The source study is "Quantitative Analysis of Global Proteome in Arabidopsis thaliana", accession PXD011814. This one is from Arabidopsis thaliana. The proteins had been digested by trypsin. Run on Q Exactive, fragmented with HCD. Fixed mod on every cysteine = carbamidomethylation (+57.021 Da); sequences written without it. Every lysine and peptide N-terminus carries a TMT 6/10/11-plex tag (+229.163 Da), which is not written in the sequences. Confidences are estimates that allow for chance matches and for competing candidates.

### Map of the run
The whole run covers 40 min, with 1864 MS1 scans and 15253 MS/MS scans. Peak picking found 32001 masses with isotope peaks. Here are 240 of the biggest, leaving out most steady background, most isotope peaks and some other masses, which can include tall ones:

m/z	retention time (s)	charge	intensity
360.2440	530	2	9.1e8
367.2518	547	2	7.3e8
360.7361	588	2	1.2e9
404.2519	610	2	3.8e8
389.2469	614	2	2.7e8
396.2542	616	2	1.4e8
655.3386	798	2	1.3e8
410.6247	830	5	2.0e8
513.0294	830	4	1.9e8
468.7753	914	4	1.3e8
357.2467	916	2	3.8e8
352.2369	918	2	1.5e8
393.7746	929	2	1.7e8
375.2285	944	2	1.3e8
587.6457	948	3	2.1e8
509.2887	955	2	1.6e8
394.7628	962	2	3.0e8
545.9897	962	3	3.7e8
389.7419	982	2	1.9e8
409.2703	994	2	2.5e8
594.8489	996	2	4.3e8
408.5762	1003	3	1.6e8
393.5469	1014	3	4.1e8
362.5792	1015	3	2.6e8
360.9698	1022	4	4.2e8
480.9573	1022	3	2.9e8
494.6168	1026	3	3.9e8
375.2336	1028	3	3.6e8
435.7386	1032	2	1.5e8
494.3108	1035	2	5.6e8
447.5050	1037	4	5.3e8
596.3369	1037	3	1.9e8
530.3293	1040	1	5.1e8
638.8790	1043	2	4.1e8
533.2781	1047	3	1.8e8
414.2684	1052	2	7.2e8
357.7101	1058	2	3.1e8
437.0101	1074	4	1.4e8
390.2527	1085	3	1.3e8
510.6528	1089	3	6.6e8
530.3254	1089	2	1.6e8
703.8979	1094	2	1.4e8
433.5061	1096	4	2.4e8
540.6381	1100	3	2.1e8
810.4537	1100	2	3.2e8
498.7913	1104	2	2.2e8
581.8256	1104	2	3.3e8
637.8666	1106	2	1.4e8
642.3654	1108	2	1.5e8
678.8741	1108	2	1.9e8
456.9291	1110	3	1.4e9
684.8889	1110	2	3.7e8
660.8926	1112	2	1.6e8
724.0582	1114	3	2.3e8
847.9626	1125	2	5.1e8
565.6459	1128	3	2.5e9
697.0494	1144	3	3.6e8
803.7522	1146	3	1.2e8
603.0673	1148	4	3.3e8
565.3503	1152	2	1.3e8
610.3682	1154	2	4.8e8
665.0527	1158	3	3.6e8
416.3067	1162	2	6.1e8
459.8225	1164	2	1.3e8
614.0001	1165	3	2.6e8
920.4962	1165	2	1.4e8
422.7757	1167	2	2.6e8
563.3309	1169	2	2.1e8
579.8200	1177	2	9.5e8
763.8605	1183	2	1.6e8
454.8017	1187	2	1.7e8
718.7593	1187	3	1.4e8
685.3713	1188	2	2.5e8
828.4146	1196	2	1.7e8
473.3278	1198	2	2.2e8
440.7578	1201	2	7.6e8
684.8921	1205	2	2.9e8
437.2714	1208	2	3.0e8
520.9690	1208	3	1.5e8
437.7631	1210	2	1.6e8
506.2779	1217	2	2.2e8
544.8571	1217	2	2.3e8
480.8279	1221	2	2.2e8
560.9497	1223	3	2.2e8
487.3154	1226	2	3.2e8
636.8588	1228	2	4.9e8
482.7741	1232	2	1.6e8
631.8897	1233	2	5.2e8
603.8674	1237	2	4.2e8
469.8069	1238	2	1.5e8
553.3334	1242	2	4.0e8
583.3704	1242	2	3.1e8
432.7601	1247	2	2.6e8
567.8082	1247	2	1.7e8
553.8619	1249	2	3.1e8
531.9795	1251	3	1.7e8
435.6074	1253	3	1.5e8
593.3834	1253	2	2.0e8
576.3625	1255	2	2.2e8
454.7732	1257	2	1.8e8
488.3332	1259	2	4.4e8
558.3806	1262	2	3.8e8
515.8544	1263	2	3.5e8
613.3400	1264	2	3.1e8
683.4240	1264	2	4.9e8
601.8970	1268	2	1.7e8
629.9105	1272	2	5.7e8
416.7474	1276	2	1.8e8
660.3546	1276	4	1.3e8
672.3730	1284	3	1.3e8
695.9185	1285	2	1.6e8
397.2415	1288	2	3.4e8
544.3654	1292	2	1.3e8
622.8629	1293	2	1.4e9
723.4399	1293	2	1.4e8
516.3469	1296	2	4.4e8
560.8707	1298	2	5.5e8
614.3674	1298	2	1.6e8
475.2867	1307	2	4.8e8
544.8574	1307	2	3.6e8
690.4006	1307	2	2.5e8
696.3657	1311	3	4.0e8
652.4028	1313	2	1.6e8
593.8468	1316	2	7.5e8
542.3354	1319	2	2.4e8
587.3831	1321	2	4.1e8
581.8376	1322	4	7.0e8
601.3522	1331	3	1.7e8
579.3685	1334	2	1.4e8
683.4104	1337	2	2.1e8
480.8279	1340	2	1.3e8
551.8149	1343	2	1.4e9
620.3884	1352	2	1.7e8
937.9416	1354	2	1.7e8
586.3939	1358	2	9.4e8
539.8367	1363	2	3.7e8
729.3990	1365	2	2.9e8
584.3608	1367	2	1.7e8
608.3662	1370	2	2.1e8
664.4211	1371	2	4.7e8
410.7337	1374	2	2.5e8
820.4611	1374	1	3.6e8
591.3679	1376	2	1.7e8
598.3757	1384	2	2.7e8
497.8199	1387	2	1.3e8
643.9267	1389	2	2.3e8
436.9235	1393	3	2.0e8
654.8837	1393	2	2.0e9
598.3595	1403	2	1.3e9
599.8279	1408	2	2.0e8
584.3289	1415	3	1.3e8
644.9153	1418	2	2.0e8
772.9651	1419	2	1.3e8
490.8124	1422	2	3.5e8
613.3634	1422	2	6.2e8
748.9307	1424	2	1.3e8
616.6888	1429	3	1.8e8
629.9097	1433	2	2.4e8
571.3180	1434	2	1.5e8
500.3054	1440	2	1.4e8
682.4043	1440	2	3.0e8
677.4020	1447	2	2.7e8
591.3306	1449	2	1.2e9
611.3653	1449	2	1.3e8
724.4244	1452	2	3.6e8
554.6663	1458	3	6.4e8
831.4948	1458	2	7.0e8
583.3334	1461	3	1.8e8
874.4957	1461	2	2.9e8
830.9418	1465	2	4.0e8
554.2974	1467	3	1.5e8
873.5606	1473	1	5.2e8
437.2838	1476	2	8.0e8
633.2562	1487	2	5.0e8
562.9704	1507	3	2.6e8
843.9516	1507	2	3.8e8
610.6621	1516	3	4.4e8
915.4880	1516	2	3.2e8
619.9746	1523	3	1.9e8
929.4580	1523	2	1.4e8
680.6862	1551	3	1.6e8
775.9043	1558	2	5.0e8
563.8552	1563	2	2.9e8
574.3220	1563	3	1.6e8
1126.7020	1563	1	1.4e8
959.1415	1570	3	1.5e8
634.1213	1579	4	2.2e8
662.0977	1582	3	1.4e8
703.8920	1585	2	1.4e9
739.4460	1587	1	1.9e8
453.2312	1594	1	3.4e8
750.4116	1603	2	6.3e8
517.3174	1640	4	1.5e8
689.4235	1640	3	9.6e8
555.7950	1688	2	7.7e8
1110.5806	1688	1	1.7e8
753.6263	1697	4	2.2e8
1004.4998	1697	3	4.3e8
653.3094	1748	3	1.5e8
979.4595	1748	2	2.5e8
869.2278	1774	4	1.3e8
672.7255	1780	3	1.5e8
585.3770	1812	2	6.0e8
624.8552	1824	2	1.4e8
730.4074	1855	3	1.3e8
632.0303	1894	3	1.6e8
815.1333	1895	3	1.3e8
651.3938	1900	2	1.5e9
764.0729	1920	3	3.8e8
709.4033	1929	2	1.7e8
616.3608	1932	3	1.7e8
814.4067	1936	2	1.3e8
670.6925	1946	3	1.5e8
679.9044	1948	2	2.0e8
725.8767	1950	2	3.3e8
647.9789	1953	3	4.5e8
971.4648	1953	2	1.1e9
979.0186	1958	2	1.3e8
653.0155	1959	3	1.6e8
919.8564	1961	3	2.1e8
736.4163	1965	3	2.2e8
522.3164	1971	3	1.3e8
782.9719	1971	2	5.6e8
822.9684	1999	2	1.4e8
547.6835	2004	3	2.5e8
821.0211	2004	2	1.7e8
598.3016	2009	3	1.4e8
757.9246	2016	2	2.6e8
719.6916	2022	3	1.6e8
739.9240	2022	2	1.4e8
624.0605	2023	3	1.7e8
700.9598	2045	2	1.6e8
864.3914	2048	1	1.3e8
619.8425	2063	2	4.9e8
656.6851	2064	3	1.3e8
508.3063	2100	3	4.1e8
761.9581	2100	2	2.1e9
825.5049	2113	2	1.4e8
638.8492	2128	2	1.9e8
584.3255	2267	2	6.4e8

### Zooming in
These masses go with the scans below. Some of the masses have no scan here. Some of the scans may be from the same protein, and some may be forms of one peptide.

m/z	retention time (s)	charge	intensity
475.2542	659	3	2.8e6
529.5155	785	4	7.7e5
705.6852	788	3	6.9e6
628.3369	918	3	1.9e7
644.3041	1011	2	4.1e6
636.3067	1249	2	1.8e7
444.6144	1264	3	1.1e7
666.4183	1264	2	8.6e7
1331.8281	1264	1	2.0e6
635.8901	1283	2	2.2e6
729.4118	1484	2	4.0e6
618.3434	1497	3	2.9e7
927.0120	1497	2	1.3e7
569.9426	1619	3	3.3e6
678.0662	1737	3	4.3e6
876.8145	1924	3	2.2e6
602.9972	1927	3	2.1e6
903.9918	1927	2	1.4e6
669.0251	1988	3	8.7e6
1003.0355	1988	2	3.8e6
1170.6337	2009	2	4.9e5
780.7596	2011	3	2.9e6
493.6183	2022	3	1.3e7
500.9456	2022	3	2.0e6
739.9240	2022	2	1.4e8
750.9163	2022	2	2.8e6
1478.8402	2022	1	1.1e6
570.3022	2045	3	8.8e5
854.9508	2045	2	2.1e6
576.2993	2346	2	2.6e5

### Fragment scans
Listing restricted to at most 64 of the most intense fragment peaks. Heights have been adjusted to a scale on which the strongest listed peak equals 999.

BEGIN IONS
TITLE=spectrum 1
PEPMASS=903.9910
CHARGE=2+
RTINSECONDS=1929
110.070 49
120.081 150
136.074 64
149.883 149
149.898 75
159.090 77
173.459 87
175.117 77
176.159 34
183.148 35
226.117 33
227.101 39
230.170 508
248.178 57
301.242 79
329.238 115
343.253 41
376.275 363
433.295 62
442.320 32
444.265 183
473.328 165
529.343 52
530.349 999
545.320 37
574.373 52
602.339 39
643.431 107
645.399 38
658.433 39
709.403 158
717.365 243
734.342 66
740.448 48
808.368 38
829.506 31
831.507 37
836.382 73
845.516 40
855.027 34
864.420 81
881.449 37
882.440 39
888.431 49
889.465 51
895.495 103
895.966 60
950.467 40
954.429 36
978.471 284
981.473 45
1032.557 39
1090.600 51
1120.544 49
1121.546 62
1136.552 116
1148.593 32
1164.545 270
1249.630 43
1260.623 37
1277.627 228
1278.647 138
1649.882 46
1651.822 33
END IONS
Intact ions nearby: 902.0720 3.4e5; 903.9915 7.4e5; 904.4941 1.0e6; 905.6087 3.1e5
ID: VDTGDFNWIPGK
Confidence in the match: high
Protein: Sister chromatid cohesion protein PDS5 homolog A (PDS5A, B6EUB3)
Fragment annotation:
immonium F 120.081
immonium W 159.090
tag ion 230.170
a1 301.242
b1 329.238
y1 376.275
y2 433.295
b2 444.265
y3 530.349
b3 545.320
b4 602.339
y4 643.431
b5 717.365
y5 829.506
b6 864.420
prec-NH3²⁺ 895.495
b7 978.471
a8 1136.552
b8 1164.545
b9-NH3 1260.623
b9 1277.627

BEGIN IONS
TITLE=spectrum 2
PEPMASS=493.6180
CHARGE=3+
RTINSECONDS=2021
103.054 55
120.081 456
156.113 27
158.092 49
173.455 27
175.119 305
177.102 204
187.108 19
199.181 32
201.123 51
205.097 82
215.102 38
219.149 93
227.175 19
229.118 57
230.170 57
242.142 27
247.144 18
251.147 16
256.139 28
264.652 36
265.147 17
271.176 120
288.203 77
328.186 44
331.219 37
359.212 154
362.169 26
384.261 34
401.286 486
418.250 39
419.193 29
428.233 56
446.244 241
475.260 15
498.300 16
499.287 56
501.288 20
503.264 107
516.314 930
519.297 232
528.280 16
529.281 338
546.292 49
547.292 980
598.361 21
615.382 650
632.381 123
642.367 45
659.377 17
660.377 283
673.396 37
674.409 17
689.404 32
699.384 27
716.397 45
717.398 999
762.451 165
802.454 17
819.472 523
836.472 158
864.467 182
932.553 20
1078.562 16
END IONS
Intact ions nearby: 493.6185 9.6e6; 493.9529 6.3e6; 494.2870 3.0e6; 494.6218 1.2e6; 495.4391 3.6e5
ID: ESTLGFVDLLR
Confidence in the match: high
Protein: Ribulose bisphosphate carboxylase large chain (rbcL, O03042)
Fragment annotation:
immonium F 120.081
y1-NH3 158.092
y1 175.119
internal-GF-CO 177.102
internal-VD-CO 187.108
internal-LL-CO 199.181
internal-DL-CO 201.123
internal-GF 205.097
internal-VD 215.102
internal-FV-CO 219.149
internal-LL 227.175
internal-DL 229.118
tag ion 230.170
internal-FV 247.144
y2-NH3 271.176
y2 288.203
internal-VDL 328.186
a1 331.219
b1 359.212
internal-FVD 362.169
y3-NH3 384.261
y3 401.286
a2 418.250
internal-GFVD 419.193
b2-H2O 428.233
b2 446.244
y4-H2O 498.300
y4-NH3 499.287
y4 516.314
a3 519.297
b3-H2O 529.281
b3 547.292
y5-NH3 598.361
y5 615.382
a4 632.381
b4-H2O 642.367
b4 660.377
a5 689.404
b5-H2O 699.384
b5 717.398
y6 762.451
y7 819.472
a6 836.472
b6 864.467
y8 932.553
b8 1078.562

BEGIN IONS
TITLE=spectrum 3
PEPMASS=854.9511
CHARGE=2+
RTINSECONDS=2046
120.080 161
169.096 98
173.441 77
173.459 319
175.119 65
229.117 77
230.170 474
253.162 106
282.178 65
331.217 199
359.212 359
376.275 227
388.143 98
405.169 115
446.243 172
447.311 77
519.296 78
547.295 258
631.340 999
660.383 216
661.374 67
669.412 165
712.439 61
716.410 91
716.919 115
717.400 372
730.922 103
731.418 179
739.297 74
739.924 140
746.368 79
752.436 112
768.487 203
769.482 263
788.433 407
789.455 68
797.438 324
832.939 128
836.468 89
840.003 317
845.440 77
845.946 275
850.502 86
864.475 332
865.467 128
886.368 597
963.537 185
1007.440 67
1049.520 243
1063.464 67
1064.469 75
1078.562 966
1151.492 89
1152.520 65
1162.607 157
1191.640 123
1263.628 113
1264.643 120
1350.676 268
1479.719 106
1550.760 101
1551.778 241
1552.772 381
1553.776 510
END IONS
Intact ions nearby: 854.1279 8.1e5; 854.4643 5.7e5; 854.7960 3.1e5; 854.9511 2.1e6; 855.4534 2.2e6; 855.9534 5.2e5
Relative to scan 2, this peptide measures about 230.06 Da heavier. Shared peaks include scan 2's b1, b2, b3, b4, b5, b6 and b8. Shifted by that mass: that scan's y1 to 405.169 (y3 here), y3 to 631.340 (y5 here), y4 to 746.368 (y6 here), y5 to 845.440 (y7 here), y7 to 1049.520 (y9 here).
ID: ESTLGFVDLLRDD
Confidence in the match: high
Protein: Ribulose bisphosphate carboxylase large chain (rbcL, O03042)
Fragment annotation:
immonium F 120.080
internal-DL 229.117
tag ion 230.170
a1 331.217
b1 359.212
y3-NH3 388.143
y3 405.169
b2 446.243
a3 519.296
b3 547.295
y5 631.340
b4 660.383
b5 717.400
b11²⁺ 730.922
b11²⁺ 13C 731.418
y6 746.368
b12²⁺ 788.433
a6 836.468
y7 845.440
prec-H2O²⁺ 845.946
b6 864.475
b7 963.537
y9 1049.520
b8 1078.562
y10 1162.607
b9 1191.640
y12 1350.676

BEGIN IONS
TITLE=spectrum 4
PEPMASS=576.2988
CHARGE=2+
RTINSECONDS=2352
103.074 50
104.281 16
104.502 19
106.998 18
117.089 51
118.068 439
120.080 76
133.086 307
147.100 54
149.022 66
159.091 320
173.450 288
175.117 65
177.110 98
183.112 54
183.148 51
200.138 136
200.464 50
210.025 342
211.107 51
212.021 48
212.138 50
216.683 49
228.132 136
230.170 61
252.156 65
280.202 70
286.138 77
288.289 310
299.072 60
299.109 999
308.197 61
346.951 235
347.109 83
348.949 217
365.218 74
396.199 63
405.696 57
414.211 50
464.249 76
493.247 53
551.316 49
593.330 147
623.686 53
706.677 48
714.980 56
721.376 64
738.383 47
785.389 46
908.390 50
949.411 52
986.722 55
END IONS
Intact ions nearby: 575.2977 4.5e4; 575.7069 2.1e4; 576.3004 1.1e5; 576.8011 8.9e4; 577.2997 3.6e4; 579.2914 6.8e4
ID: no peptide assigned

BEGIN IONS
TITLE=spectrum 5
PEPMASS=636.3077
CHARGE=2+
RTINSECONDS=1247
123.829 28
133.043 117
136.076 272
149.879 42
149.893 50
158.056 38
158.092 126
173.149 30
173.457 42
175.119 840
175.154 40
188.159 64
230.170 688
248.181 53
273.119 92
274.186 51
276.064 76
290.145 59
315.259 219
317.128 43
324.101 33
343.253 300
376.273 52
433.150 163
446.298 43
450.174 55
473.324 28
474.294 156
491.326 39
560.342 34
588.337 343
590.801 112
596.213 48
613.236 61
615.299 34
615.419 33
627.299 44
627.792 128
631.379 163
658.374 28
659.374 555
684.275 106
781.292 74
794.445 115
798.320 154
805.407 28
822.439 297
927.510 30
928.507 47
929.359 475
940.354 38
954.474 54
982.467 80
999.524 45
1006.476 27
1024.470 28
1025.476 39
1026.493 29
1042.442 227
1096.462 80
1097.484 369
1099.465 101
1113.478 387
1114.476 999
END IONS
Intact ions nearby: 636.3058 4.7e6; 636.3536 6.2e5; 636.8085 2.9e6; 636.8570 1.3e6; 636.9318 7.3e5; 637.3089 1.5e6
ID: LMNAYCDR
Confidence in the match: high
Protein: Small ubiquitin-related modifier 1 (SUMO1, P55852) (or a close relative)
Fragment annotation:
immonium C(cam) 133.043
immonium Y 136.076
y1-NH3 158.092
y1 175.119
tag ion 230.170
y2-NH3 273.119
internal-CD 276.064
y2 290.145
a1 315.259
internal-MNA 317.128
internal-YC 324.101
b1 343.253
y3-NH3 433.150
a2 446.298
y3 450.174
b2 474.294
a3 560.342
b3 588.337
y4-NH3 596.213
y4 613.236
prec-H2O²⁺ 627.299
prec-NH3²⁺ 627.792
a4 631.379
b4 659.374
y5 684.275
y6-NH3 781.292
a5 794.445
y6 798.320
b5-NH3 805.407
b5 822.439
y7 929.359
a6 954.474
b6 982.467
b7 1097.484

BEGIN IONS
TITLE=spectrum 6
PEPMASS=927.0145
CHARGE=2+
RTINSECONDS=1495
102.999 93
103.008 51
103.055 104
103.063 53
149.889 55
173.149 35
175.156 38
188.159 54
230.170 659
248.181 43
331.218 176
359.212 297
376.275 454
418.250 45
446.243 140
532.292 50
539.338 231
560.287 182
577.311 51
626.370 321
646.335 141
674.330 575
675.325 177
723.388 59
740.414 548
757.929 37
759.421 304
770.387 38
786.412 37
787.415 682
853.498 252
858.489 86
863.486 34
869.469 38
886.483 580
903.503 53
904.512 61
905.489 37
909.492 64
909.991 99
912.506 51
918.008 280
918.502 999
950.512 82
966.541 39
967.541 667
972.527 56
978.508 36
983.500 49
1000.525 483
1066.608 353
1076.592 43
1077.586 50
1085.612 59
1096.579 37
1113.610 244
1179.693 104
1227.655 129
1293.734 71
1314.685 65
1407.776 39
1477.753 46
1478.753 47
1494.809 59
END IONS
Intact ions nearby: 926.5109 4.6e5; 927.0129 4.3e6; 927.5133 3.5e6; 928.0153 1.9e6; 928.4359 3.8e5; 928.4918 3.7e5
ID: ESNNLVNINSYK
Confidence in the match: high
Protein: Large ribosomal subunit protein eL28y (RPL28C, Q9M0E2)
Fragment annotation:
tag ion 230.170
a1 331.218
b1 359.212
y1 376.275
a2 418.250
b2 446.243
a3 532.292
y2 539.338
b3 560.287
y3 626.370
a4 646.335
b4 674.330
y4-NH3 723.388
y4 740.414
a5 759.421
b5-NH3 770.387
b5 787.415
y5 853.498
a6 858.489
b6 886.483
prec-H2O²⁺ 918.008
prec-NH3²⁺ 918.502
y6-NH3 950.512
y6 967.541
a7 972.527
b7-NH3 983.500
b7 1000.525
y7 1066.608
a8 1085.612
b8-NH3 1096.579
b8 1113.610
y8 1179.693
b9 1227.655
y9 1293.734
b10 1314.685
y10 1407.776
b11 1477.753
b11 13C 1478.753
y11 1494.809

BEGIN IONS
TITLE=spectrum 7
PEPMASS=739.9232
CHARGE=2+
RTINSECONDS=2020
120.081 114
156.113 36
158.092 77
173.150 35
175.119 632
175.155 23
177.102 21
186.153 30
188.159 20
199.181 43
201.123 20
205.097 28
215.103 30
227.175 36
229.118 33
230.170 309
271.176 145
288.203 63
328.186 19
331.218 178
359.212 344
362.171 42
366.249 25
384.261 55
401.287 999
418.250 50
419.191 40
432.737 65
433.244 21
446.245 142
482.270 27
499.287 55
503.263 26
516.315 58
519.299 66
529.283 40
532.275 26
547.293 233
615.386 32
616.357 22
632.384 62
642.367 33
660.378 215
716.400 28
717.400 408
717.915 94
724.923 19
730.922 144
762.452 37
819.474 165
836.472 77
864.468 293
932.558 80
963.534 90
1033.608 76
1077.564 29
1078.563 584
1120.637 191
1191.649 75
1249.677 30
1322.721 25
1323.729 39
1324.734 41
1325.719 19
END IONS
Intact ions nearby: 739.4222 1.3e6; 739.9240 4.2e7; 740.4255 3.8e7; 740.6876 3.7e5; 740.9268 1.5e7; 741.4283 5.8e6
Same neutral mass as scan 2, at another charge and at about the same time. Recurring here: that scan's y1, y2, y3, y4, y5, y6, y7 and y8.
ID: ESTLGFVDLLR
Confidence in the match: high
Protein: Ribulose bisphosphate carboxylase large chain (rbcL, O03042)
Fragment annotation:
immonium F 120.081
y1-NH3 158.092
y1 175.119
internal-GF-CO 177.102
internal-LL-CO 199.181
internal-DL-CO 201.123
internal-GF 205.097
internal-VD 215.103
internal-LL 227.175
internal-DL 229.118
tag ion 230.170
y2-NH3 271.176
y2 288.203
internal-VDL 328.186
a1 331.218
b1 359.212
internal-FVD 362.171
y3-NH3 384.261
y3 401.287
a2 418.250
internal-GFVD 419.191
b2 446.245
y4-NH3 499.287
y4 516.315
a3 519.299
b3-H2O 529.283
b3 547.293
y5 615.386
a4 632.384
b4-H2O 642.367
b4 660.378
b5 717.400
prec-H2O²⁺ 730.922
y6 762.452
y7 819.474
a6 836.472
b6 864.468
y8 932.558
b7 963.534
y9 1033.608
b8 1078.563
y10 1120.637
b9 1191.649

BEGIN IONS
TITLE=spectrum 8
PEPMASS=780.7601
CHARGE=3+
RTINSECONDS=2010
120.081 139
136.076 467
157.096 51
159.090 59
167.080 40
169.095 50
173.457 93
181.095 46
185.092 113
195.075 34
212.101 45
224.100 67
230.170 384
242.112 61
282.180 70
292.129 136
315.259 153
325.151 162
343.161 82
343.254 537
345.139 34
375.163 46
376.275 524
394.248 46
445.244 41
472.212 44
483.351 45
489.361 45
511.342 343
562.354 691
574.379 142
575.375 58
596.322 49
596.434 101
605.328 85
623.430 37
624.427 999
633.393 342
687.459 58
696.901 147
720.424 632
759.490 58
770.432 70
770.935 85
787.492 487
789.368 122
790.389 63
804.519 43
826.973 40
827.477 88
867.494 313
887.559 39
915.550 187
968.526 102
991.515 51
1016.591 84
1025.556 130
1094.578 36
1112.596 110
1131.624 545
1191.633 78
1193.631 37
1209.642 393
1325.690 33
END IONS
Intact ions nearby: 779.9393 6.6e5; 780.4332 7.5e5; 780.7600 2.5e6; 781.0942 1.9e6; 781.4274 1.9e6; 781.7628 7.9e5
ID: IPALYQTDPSGTFSAWK
Confidence in the match: high
Protein: Proteasome subunit alpha type-7-A (PAD1, P30186)
Fragment annotation:
immonium F 120.081
immonium Y 136.076
internal-PS-CO 157.096
immonium W 159.090
internal-PS-H2O 167.080
internal-PA 169.095
internal-PS 185.092
tag ion 230.170
internal-PSG 242.112
internal-PAL 282.180
internal-YQ 292.129
a1 315.259
internal-PSGT 343.161
b1 343.254
internal-QTD 345.139
y1 376.275
internal-PALY 445.244
a3 483.351
b3 511.342
y2 562.354
y9-H2O²⁺ 596.322
a4 596.434
y9²⁺ 605.328
b4 624.427
y3 633.393
y4 720.424
a5 759.490
b5 787.492
y5 867.494
a6 887.559
b6 915.550
y6 968.526
b7 1016.591
y7 1025.556
y8-H2O 1094.578
y8 1112.596
b8 1131.624
y9-H2O 1191.633
y9 1209.642

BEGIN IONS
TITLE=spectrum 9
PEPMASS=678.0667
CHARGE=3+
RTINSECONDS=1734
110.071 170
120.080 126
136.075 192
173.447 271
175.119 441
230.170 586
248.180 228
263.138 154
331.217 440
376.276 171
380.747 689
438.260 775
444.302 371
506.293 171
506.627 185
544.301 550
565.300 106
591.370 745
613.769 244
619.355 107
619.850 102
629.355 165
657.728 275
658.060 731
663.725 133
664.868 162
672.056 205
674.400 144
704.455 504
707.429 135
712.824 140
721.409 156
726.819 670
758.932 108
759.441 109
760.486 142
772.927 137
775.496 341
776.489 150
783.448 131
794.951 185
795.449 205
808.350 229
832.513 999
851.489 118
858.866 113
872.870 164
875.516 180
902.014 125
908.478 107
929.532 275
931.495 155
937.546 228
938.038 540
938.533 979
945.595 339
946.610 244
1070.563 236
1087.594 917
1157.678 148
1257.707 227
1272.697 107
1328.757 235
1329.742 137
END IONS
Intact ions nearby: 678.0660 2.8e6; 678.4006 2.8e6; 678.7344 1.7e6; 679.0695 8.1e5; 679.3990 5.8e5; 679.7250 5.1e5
ID: TIFIAGLPDDVKER
Confidence in the match: high
Protein: AT3G21215 protein (At3g21215, Q9ASW4)
Fragment annotation:
immonium F 120.080
y1 175.119
tag ion 230.170
b1 331.217
y4²⁺ 380.747
y5²⁺ 438.260
b2 444.302
y7²⁺ 544.301
b3 591.370
y9²⁺ 629.355
y10²⁺ 664.868
prec-H2O³⁺ 672.056
b4 704.455
y11²⁺ 721.409
y4 760.486
b5 775.496
y12²⁺ 794.951
y12²⁺ 13C 795.449
b6 832.513
y13²⁺ 851.489
y5 875.516
b13²⁺ 929.532
b7 945.595
y7-NH3 1070.563
y7 1087.594
b9 1157.678
y9 1257.707
b10 1272.697

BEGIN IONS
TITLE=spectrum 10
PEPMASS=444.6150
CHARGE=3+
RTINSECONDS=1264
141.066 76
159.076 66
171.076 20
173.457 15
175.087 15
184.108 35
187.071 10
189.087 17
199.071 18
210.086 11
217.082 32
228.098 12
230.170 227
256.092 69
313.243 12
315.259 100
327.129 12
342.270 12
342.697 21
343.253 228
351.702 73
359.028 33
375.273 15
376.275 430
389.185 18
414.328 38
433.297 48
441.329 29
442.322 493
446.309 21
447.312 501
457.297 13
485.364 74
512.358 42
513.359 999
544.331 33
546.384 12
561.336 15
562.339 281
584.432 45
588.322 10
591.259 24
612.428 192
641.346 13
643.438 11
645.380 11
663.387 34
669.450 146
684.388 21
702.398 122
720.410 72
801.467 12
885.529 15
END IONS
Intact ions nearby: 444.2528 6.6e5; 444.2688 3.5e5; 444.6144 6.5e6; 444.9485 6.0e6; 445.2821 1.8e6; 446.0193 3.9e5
ID: IVAVGTDAK
Confidence in the match: high
Protein: Glycine dehydrogenase (decarboxylating) 2, mitochondrial (GLDP2, O80988)
Fragment annotation:
internal-GT-H2O 141.066
internal-GT 159.076
internal-DA 187.071
internal-TD-CO 189.087
internal-TD-H2O 199.071
internal-TD 217.082
tag ion 230.170
a1 315.259
b1 343.253
y5-H2O²⁺ 351.702
y1 376.275
a2 414.328
b2 442.322
y2 447.312
a3 485.364
b3 513.359
y3-H2O 544.331
y3 562.339
a4 584.432
b4 612.428
y4-H2O 645.380
y4 663.387
b5 669.450
y5-H2O 702.398
y5 720.410
y6-H2O 801.467
b7 885.529

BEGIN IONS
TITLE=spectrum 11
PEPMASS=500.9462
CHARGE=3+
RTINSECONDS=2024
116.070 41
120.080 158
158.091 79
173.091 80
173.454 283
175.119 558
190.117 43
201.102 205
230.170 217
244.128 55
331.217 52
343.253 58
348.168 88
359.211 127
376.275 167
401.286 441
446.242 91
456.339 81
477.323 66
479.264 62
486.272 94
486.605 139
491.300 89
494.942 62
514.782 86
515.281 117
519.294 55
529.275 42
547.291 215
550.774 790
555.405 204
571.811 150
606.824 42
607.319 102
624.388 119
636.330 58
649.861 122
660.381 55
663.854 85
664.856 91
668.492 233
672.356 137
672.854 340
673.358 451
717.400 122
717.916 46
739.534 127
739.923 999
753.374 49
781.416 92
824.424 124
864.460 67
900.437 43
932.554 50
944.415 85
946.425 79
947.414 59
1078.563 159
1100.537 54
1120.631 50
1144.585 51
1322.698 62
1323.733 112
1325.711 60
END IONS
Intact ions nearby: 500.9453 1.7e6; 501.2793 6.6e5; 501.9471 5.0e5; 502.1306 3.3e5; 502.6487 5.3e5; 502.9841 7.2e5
Against scan 2, the neutral mass is about 21.98 Da heavier. Recurring here: that scan's b1, b2, b3, b4, b5, b6, y1 and y3. Moved by the same mass: that scan's b8 to 1100.537.
ID: ESTLGFVDLLR plus a sodium ion in place of a proton (+21.982 Da), site not determined
Confidence in the match: fairly high
Protein: Ribulose bisphosphate carboxylase large chain (rbcL, O03042)
Fragment annotation:
immonium F 120.080
y1-NH3 158.091
y1 175.119
tag ion 230.170
a1 331.217
b1 359.211
y3 401.286
b2 446.242
prec-H2O³⁺ 494.942
a3 519.294
b3-H2O 529.275
b3 547.291
y10²⁺ 571.811
b4 660.381
b5 717.400
y7-NH3 824.424
b6 864.460
b8 1100.537

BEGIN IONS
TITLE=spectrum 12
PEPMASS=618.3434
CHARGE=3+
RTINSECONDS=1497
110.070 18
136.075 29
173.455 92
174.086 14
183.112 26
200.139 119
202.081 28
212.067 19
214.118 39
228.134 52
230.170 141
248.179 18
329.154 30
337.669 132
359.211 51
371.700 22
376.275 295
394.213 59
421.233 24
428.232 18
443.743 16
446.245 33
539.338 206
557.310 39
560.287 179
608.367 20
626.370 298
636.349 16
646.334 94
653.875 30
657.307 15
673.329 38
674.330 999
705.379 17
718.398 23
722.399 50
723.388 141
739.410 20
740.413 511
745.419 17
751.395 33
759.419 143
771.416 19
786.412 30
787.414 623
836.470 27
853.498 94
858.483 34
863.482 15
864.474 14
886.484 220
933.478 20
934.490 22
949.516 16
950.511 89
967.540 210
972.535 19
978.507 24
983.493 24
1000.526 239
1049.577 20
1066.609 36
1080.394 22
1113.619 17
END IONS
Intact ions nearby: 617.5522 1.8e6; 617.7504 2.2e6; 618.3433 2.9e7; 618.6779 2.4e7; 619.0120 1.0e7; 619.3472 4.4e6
Same neutral mass as scan 6, at another charge and at about the same time. Recurring here: that scan's b8, y1, y2, y3, y4, y5, y6 and y7.
ID: ESNNLVNINSYK
Confidence in the match: high
Protein: Large ribosomal subunit protein eL28y (RPL28C, Q9M0E2)
Fragment annotation:
immonium Y 136.075
internal-SN-CO 174.086
internal-NL-CO 200.139
internal-SN 202.081
internal-VN 214.118
internal-NL 228.134
tag ion 230.170
b1 359.211
y1 376.275
b2-H2O 428.232
b2 446.245
y2 539.338
b3 560.287
y3 626.370
a4 646.334
b4-NH3 657.307
b4 674.330
y4-H2O 722.399
y4-NH3 723.388
y4 740.413
a5 759.419
b5 787.414
y5-NH3 836.470
y5 853.498
a6 858.483
b6 886.484
y6-NH3 950.511
y6 967.540
a7 972.535
b7-NH3 983.493
b7 1000.526
y7-NH3 1049.577
y7 1066.609
b8 1113.619

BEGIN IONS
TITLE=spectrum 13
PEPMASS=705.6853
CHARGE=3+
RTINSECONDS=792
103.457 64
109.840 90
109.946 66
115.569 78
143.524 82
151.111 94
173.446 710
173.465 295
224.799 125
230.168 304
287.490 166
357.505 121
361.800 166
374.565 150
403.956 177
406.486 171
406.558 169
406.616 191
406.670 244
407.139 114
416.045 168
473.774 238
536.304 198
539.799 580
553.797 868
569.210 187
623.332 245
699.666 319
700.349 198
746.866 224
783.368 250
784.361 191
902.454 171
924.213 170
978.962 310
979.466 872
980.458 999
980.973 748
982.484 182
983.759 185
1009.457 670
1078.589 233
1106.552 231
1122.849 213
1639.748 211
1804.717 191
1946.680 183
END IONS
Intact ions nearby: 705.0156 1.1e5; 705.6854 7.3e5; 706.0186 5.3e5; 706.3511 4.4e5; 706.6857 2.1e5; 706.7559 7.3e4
ID: KACQCPECSCK
Confidence in the match: high
Protein: Vacuolar-sorting receptor 4 (VSR4, Q56ZQ3) (or a close relative)
Fragment annotation:
tag ion 230.168
b4²⁺ 473.774
y2 536.304
b5²⁺ 553.797
y3 623.332
b8²⁺ 746.866
y4 783.368
y6 1009.457

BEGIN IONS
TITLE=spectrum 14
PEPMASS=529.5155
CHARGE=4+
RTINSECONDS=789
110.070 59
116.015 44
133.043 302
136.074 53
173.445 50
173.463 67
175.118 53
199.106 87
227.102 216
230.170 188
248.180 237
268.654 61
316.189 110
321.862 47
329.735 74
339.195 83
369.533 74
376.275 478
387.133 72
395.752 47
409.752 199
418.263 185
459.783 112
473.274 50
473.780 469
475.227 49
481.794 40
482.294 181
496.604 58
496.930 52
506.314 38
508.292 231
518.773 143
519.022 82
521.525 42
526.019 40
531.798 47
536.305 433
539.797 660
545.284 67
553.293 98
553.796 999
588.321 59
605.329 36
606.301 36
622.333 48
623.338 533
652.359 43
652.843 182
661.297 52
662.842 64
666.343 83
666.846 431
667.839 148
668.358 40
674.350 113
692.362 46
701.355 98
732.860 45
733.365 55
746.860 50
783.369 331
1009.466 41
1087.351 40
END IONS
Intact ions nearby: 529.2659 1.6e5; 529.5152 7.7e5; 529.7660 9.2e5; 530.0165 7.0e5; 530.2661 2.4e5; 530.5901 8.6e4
Same neutral mass as scan 13, in a different charge state and at about the same time. Recurring here: that scan's b4²⁺, b5²⁺, b8²⁺, y2, y3, y4 and y6.
ID: KACQCPECSCK
Confidence in the match: high
Protein: Vacuolar-sorting receptor 4 (VSR4, Q56ZQ3) (or a close relative)
Fragment annotation:
immonium C(cam) 133.043
internal-PE-CO 199.106
internal-PE 227.102
tag ion 230.170
y2²⁺ 268.654
b2²⁺ 329.735
y1 376.275
internal-CPE 387.133
b3²⁺ 409.752
b4²⁺ 473.780
y2 536.305
b5-NH3²⁺ 545.284
b5²⁺ 553.796
y3-H2O 605.329
y3 623.338
b7²⁺ 666.846
b8²⁺ 746.860
y4 783.369
y6 1009.466

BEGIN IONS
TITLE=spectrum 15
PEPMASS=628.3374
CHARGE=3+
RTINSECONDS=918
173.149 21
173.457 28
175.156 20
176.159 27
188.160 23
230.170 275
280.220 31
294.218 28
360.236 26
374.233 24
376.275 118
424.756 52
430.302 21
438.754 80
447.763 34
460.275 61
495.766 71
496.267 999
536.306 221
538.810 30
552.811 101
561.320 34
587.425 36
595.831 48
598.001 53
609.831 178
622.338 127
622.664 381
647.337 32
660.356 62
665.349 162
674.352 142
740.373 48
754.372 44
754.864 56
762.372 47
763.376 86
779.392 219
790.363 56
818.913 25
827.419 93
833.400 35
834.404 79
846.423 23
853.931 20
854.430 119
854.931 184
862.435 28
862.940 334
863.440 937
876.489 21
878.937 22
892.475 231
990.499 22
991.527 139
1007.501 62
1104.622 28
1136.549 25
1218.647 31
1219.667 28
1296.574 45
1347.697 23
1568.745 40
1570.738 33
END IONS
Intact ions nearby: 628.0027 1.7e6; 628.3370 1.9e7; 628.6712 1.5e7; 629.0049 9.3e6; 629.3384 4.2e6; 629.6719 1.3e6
ID: KCEDINECK
Confidence in the match: high
Protein: Vacuolar-sorting receptor 4 (VSR4, Q56ZQ3) (or a close relative)
Fragment annotation:
tag ion 230.170
b1²⁺ 294.218
b2²⁺ 374.233
y1 376.275
b3²⁺ 438.754
b4²⁺ 496.267
y2 536.306
b5²⁺ 552.811
b1 587.425
b6²⁺ 609.831
prec-H2O³⁺ 622.338
prec-NH3³⁺ 622.664
y3-H2O 647.337
y3 665.349
b7²⁺ 674.352
b8²⁺ 754.372
y4-NH3 762.372
y4 779.392
y5 892.475
b4 991.527
y6 1007.501
y7 1136.549
b6 1218.647
y8 1296.574
b7 1347.697

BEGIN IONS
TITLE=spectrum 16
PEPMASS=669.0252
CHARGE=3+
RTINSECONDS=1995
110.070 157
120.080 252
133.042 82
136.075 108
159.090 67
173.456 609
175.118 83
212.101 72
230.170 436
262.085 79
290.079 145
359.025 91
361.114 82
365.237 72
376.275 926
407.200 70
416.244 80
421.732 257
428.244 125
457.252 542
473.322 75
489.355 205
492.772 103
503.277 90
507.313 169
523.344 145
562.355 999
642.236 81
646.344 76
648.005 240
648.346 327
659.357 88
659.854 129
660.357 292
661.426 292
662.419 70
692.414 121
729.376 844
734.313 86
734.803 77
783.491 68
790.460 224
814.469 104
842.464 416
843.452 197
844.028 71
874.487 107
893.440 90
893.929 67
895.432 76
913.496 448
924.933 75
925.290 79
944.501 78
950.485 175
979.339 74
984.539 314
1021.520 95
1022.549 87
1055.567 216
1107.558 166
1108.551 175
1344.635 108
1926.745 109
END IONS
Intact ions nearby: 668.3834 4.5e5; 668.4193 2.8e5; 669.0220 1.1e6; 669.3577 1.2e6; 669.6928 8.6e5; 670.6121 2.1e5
ID: WSPELAAACEVWK
Confidence in the match: high
Protein: Ribulose bisphosphate carboxylase large chain (rbcL, O03042)
Fragment annotation:
immonium C(cam) 133.042
immonium W 159.090
tag ion 230.170
internal-CE-CO 262.085
internal-CE 290.079
internal-ACE 361.114
y1 376.275
b1 416.244
b2 503.277
y2 562.355
y3 661.426
b4 729.376
y4 790.460
a5 814.469
b5 842.464
b6 913.496
y5 950.485
b7 984.539
y6 1021.520
b8 1055.567
b10 1344.635

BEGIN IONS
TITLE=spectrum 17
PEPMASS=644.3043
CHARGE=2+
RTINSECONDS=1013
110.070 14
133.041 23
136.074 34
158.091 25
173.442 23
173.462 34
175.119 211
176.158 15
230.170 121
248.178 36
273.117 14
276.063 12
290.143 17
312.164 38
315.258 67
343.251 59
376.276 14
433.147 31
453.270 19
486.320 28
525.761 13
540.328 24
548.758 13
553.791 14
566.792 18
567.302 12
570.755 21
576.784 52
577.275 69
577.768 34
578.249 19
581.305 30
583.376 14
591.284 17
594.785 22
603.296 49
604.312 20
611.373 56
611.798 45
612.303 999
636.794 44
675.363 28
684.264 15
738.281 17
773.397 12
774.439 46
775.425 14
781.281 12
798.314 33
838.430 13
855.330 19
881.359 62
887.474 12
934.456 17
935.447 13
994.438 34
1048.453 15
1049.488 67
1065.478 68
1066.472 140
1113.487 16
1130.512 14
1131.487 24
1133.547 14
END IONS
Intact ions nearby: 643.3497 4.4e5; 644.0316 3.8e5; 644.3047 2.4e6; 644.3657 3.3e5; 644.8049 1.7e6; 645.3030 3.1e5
Against scan 5, this peptide measures about 15.99 Da heavier. Recurring here: scan 5's b1, y1, y2, y5 and y6. Moved by the same mass: scan 5's b4 to 675.363, b5 to 838.430, b7 to 1113.487.
ID: LM(ox)NAYCDR
Confidence in the match: high
Protein: Small ubiquitin-related modifier 1 (SUMO1, P55852) (or a close relative)
Fragment annotation:
immonium C(cam) 133.041
immonium Y 136.074
y1-NH3 158.091
y1 175.119
tag ion 230.170
y2-NH3 273.117
y2 290.143
a1 315.258
b1 343.251
y3-NH3 433.147
b3-CH4SO 540.328
prec-CH4SO²⁺ 612.303
b4 675.363
y5 684.264
y6-NH3 781.281
y6 798.314
b5 838.430
b6-CH4SO 934.456
b7-CH4SO 1049.488
b7 1113.487

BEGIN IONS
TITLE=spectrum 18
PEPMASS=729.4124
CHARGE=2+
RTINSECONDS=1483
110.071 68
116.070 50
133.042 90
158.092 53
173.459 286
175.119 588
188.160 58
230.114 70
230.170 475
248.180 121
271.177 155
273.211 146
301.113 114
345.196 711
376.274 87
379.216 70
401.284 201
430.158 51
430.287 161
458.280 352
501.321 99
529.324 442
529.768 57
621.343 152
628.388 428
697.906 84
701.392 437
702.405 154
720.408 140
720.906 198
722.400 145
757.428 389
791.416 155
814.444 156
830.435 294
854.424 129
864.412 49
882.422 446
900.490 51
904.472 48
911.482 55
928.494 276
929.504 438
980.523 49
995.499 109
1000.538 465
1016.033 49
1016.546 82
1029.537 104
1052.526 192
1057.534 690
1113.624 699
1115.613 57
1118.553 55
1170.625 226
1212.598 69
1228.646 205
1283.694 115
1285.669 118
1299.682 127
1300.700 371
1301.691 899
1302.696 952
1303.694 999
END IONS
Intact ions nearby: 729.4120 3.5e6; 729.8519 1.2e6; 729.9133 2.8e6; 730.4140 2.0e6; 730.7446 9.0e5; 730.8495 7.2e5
ID: DLAVEGNEIIR
Confidence in the match: high
Protein: Ribulose bisphosphate carboxylase large chain (rbcL, O03042)
Fragment annotation:
y1-NH3 158.092
y1 175.119
tag ion 230.170
y2-NH3 271.177
internal-EGN 301.113
b1 345.196
y3 401.284
internal-EGNE 430.158
a2 430.287
b2 458.280
a3 501.321
b4 628.388
y6 701.392
prec-H2O²⁺ 720.408
prec-H2O²⁺ 13C 720.906
b5 757.428
b6 814.444
y7 830.435
a7 900.490
b7 928.494
y8 929.504
y9 1000.538
a8 1029.537
b8 1057.534
y10 1113.624
b9 1170.625
b10 1283.694

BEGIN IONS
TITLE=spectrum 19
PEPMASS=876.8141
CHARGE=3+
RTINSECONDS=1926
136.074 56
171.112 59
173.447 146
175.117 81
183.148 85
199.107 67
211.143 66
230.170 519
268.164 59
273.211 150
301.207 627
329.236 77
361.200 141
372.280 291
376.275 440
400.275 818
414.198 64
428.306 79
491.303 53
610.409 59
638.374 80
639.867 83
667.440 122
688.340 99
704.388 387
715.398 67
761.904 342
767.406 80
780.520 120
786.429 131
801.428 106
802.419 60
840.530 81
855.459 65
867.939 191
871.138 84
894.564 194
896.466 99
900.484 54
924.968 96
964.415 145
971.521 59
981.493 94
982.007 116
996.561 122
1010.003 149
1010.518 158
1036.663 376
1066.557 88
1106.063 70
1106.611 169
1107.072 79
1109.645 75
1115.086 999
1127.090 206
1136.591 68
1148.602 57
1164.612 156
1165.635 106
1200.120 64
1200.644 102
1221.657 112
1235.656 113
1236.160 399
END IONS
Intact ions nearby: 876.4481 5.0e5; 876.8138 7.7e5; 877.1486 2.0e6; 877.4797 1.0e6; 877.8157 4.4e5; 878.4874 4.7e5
ID: AVPLGLNPDDELIREEFDK
Confidence in the match: high
Protein: Calcium uniporter protein 2, mitochondrial (MCU2, Q8VYR0)
Fragment annotation:
internal-LG 171.112
internal-PL-CO 183.148
internal-PL 211.143
tag ion 230.170
internal-PLG 268.164
a1 273.211
b1 301.207
a2 372.280
y1 376.275
b2 400.275
y2 491.303
b4 610.409
y3 638.374
y8²⁺ 639.867
b5 667.440
y9²⁺ 704.388
y10²⁺ 761.904
y4 767.406
b6 780.520
y12²⁺ 867.939
prec-NH3³⁺ 871.138
b7 894.564
y5 896.466
y13²⁺ 924.968
y14²⁺ 981.493
y15²⁺ 1010.003
y16²⁺ 1066.557
y17-H2O²⁺ 1106.063
y17²⁺ 1115.086
b18²⁺ 1127.090
y7-NH3 1148.602
y18²⁺ 1164.612
y7 1165.635
b10 1221.657

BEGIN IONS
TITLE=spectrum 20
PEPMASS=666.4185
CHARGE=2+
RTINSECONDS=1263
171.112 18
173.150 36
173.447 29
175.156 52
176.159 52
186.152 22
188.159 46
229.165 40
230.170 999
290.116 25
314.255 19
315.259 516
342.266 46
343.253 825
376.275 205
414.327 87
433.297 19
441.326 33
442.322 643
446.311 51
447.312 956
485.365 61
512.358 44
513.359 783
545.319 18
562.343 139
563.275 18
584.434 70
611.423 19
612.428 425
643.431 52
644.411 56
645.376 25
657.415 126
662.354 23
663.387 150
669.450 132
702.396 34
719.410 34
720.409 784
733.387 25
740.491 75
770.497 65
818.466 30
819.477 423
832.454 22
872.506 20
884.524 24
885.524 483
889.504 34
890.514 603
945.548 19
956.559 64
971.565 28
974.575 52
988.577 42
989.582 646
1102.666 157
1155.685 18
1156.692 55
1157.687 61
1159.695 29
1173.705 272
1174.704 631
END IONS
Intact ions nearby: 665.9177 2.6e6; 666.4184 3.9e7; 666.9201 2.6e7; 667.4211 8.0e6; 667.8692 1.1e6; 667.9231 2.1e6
Same neutral mass as scan 10, in a different charge state and at about the same time. The peaks in common include scan 10's b4, b5, b7, y1, y2, y3, y4 and y5.
ID: IVAVGTDAK
Confidence in the match: high
Protein: Glycine dehydrogenase (decarboxylating) 2, mitochondrial (GLDP2, O80988)
Fragment annotation:
internal-VA 171.112
tag ion 230.170
a1 315.259
b1 343.253
y1 376.275
a2 414.327
b2 442.322
y2 447.312
a3 485.365
b3 513.359
y3 562.343
a4 584.434
b4 612.428
y4-H2O 645.376
prec-H2O²⁺ 657.415
y4 663.387
b5 669.450
y5-H2O 702.396
y5 720.409
b6 770.497
y6 819.477
y7-H2O 872.506
b7 885.524
y7 890.514
b8 956.559
y8-H2O 971.565
y8 989.582

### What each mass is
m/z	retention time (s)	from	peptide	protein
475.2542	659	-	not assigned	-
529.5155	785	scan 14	KACQCPECSCK	VSR4 (or a close relative)
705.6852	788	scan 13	KACQCPECSCK	VSR4 (or a close relative)
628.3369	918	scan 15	KCEDINECK	VSR4 (or a close relative)
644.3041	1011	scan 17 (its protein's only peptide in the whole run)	LM(ox)NAYCDR	SUMO1 (or a close relative) (rests on one peptide)
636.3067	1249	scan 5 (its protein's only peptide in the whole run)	LMNAYCDR	SUMO1 (or a close relative) (rests on one peptide)
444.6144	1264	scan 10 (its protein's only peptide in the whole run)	IVAVGTDAK	GLDP2 (rests on one peptide)
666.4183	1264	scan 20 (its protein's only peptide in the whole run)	IVAVGTDAK	GLDP2 (rests on one peptide)
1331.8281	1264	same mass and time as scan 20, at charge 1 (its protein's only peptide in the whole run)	IVAVGTDAK	GLDP2 (rests on one peptide)
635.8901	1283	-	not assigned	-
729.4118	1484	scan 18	DLAVEGNEIIR	rbcL
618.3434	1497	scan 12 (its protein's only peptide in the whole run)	ESNNLVNINSYK	RPL28C (rests on one peptide)
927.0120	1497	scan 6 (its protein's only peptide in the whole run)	ESNNLVNINSYK	RPL28C (rests on one peptide)
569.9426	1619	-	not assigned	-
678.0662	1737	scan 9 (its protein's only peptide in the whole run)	TIFIAGLPDDVKER	AT3G21215 protein (Q9ASW4) (rests on one peptide)
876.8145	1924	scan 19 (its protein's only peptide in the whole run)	AVPLGLNPDDELIREEFDK	MCU2 (rests on one peptide)
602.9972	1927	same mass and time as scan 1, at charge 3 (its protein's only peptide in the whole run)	VDTGDFNWIPGK	PDS5A (rests on one peptide)
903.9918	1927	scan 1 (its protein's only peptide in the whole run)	VDTGDFNWIPGK	PDS5A (rests on one peptide)
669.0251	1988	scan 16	WSPELAAACEVWK	rbcL
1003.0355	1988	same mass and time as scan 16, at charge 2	WSPELAAACEVWK	rbcL
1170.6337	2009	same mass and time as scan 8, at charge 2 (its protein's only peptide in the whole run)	IPALYQTDPSGTFSAWK	PAD1 (rests on one peptide)
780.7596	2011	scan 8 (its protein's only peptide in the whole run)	IPALYQTDPSGTFSAWK	PAD1 (rests on one peptide)
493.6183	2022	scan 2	ESTLGFVDLLR	rbcL
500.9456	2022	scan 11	ESTLGFVDLLR with a sodium ion in place of a proton (+21.982 Da); the site is not settled	rbcL
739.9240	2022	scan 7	ESTLGFVDLLR	rbcL
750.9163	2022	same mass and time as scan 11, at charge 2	ESTLGFVDLLR and a sodium ion in place of a proton (+21.982 Da), position not fixed by the fragments	rbcL
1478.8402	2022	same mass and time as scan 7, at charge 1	ESTLGFVDLLR	rbcL
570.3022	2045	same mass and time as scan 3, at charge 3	ESTLGFVDLLRDD	rbcL
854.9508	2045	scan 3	ESTLGFVDLLRDD	rbcL
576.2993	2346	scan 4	not assigned	-

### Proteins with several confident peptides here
- Scans 2, 3, 7, 11, 16 and 18: 4 peptides of Ribulose bisphosphate carboxylase large chain (rbcL, O03042). These scans cover residues 340-352, 436-446 and 451-463 of its 479 residues.
- Scans 13, 14 and 15: 2 peptides of Vacuolar-sorting receptor 4 (VSR4, Q56ZQ3). These scans cover residues 514-522 and 525-535 of its 628 residues. Each could also come from a close relative.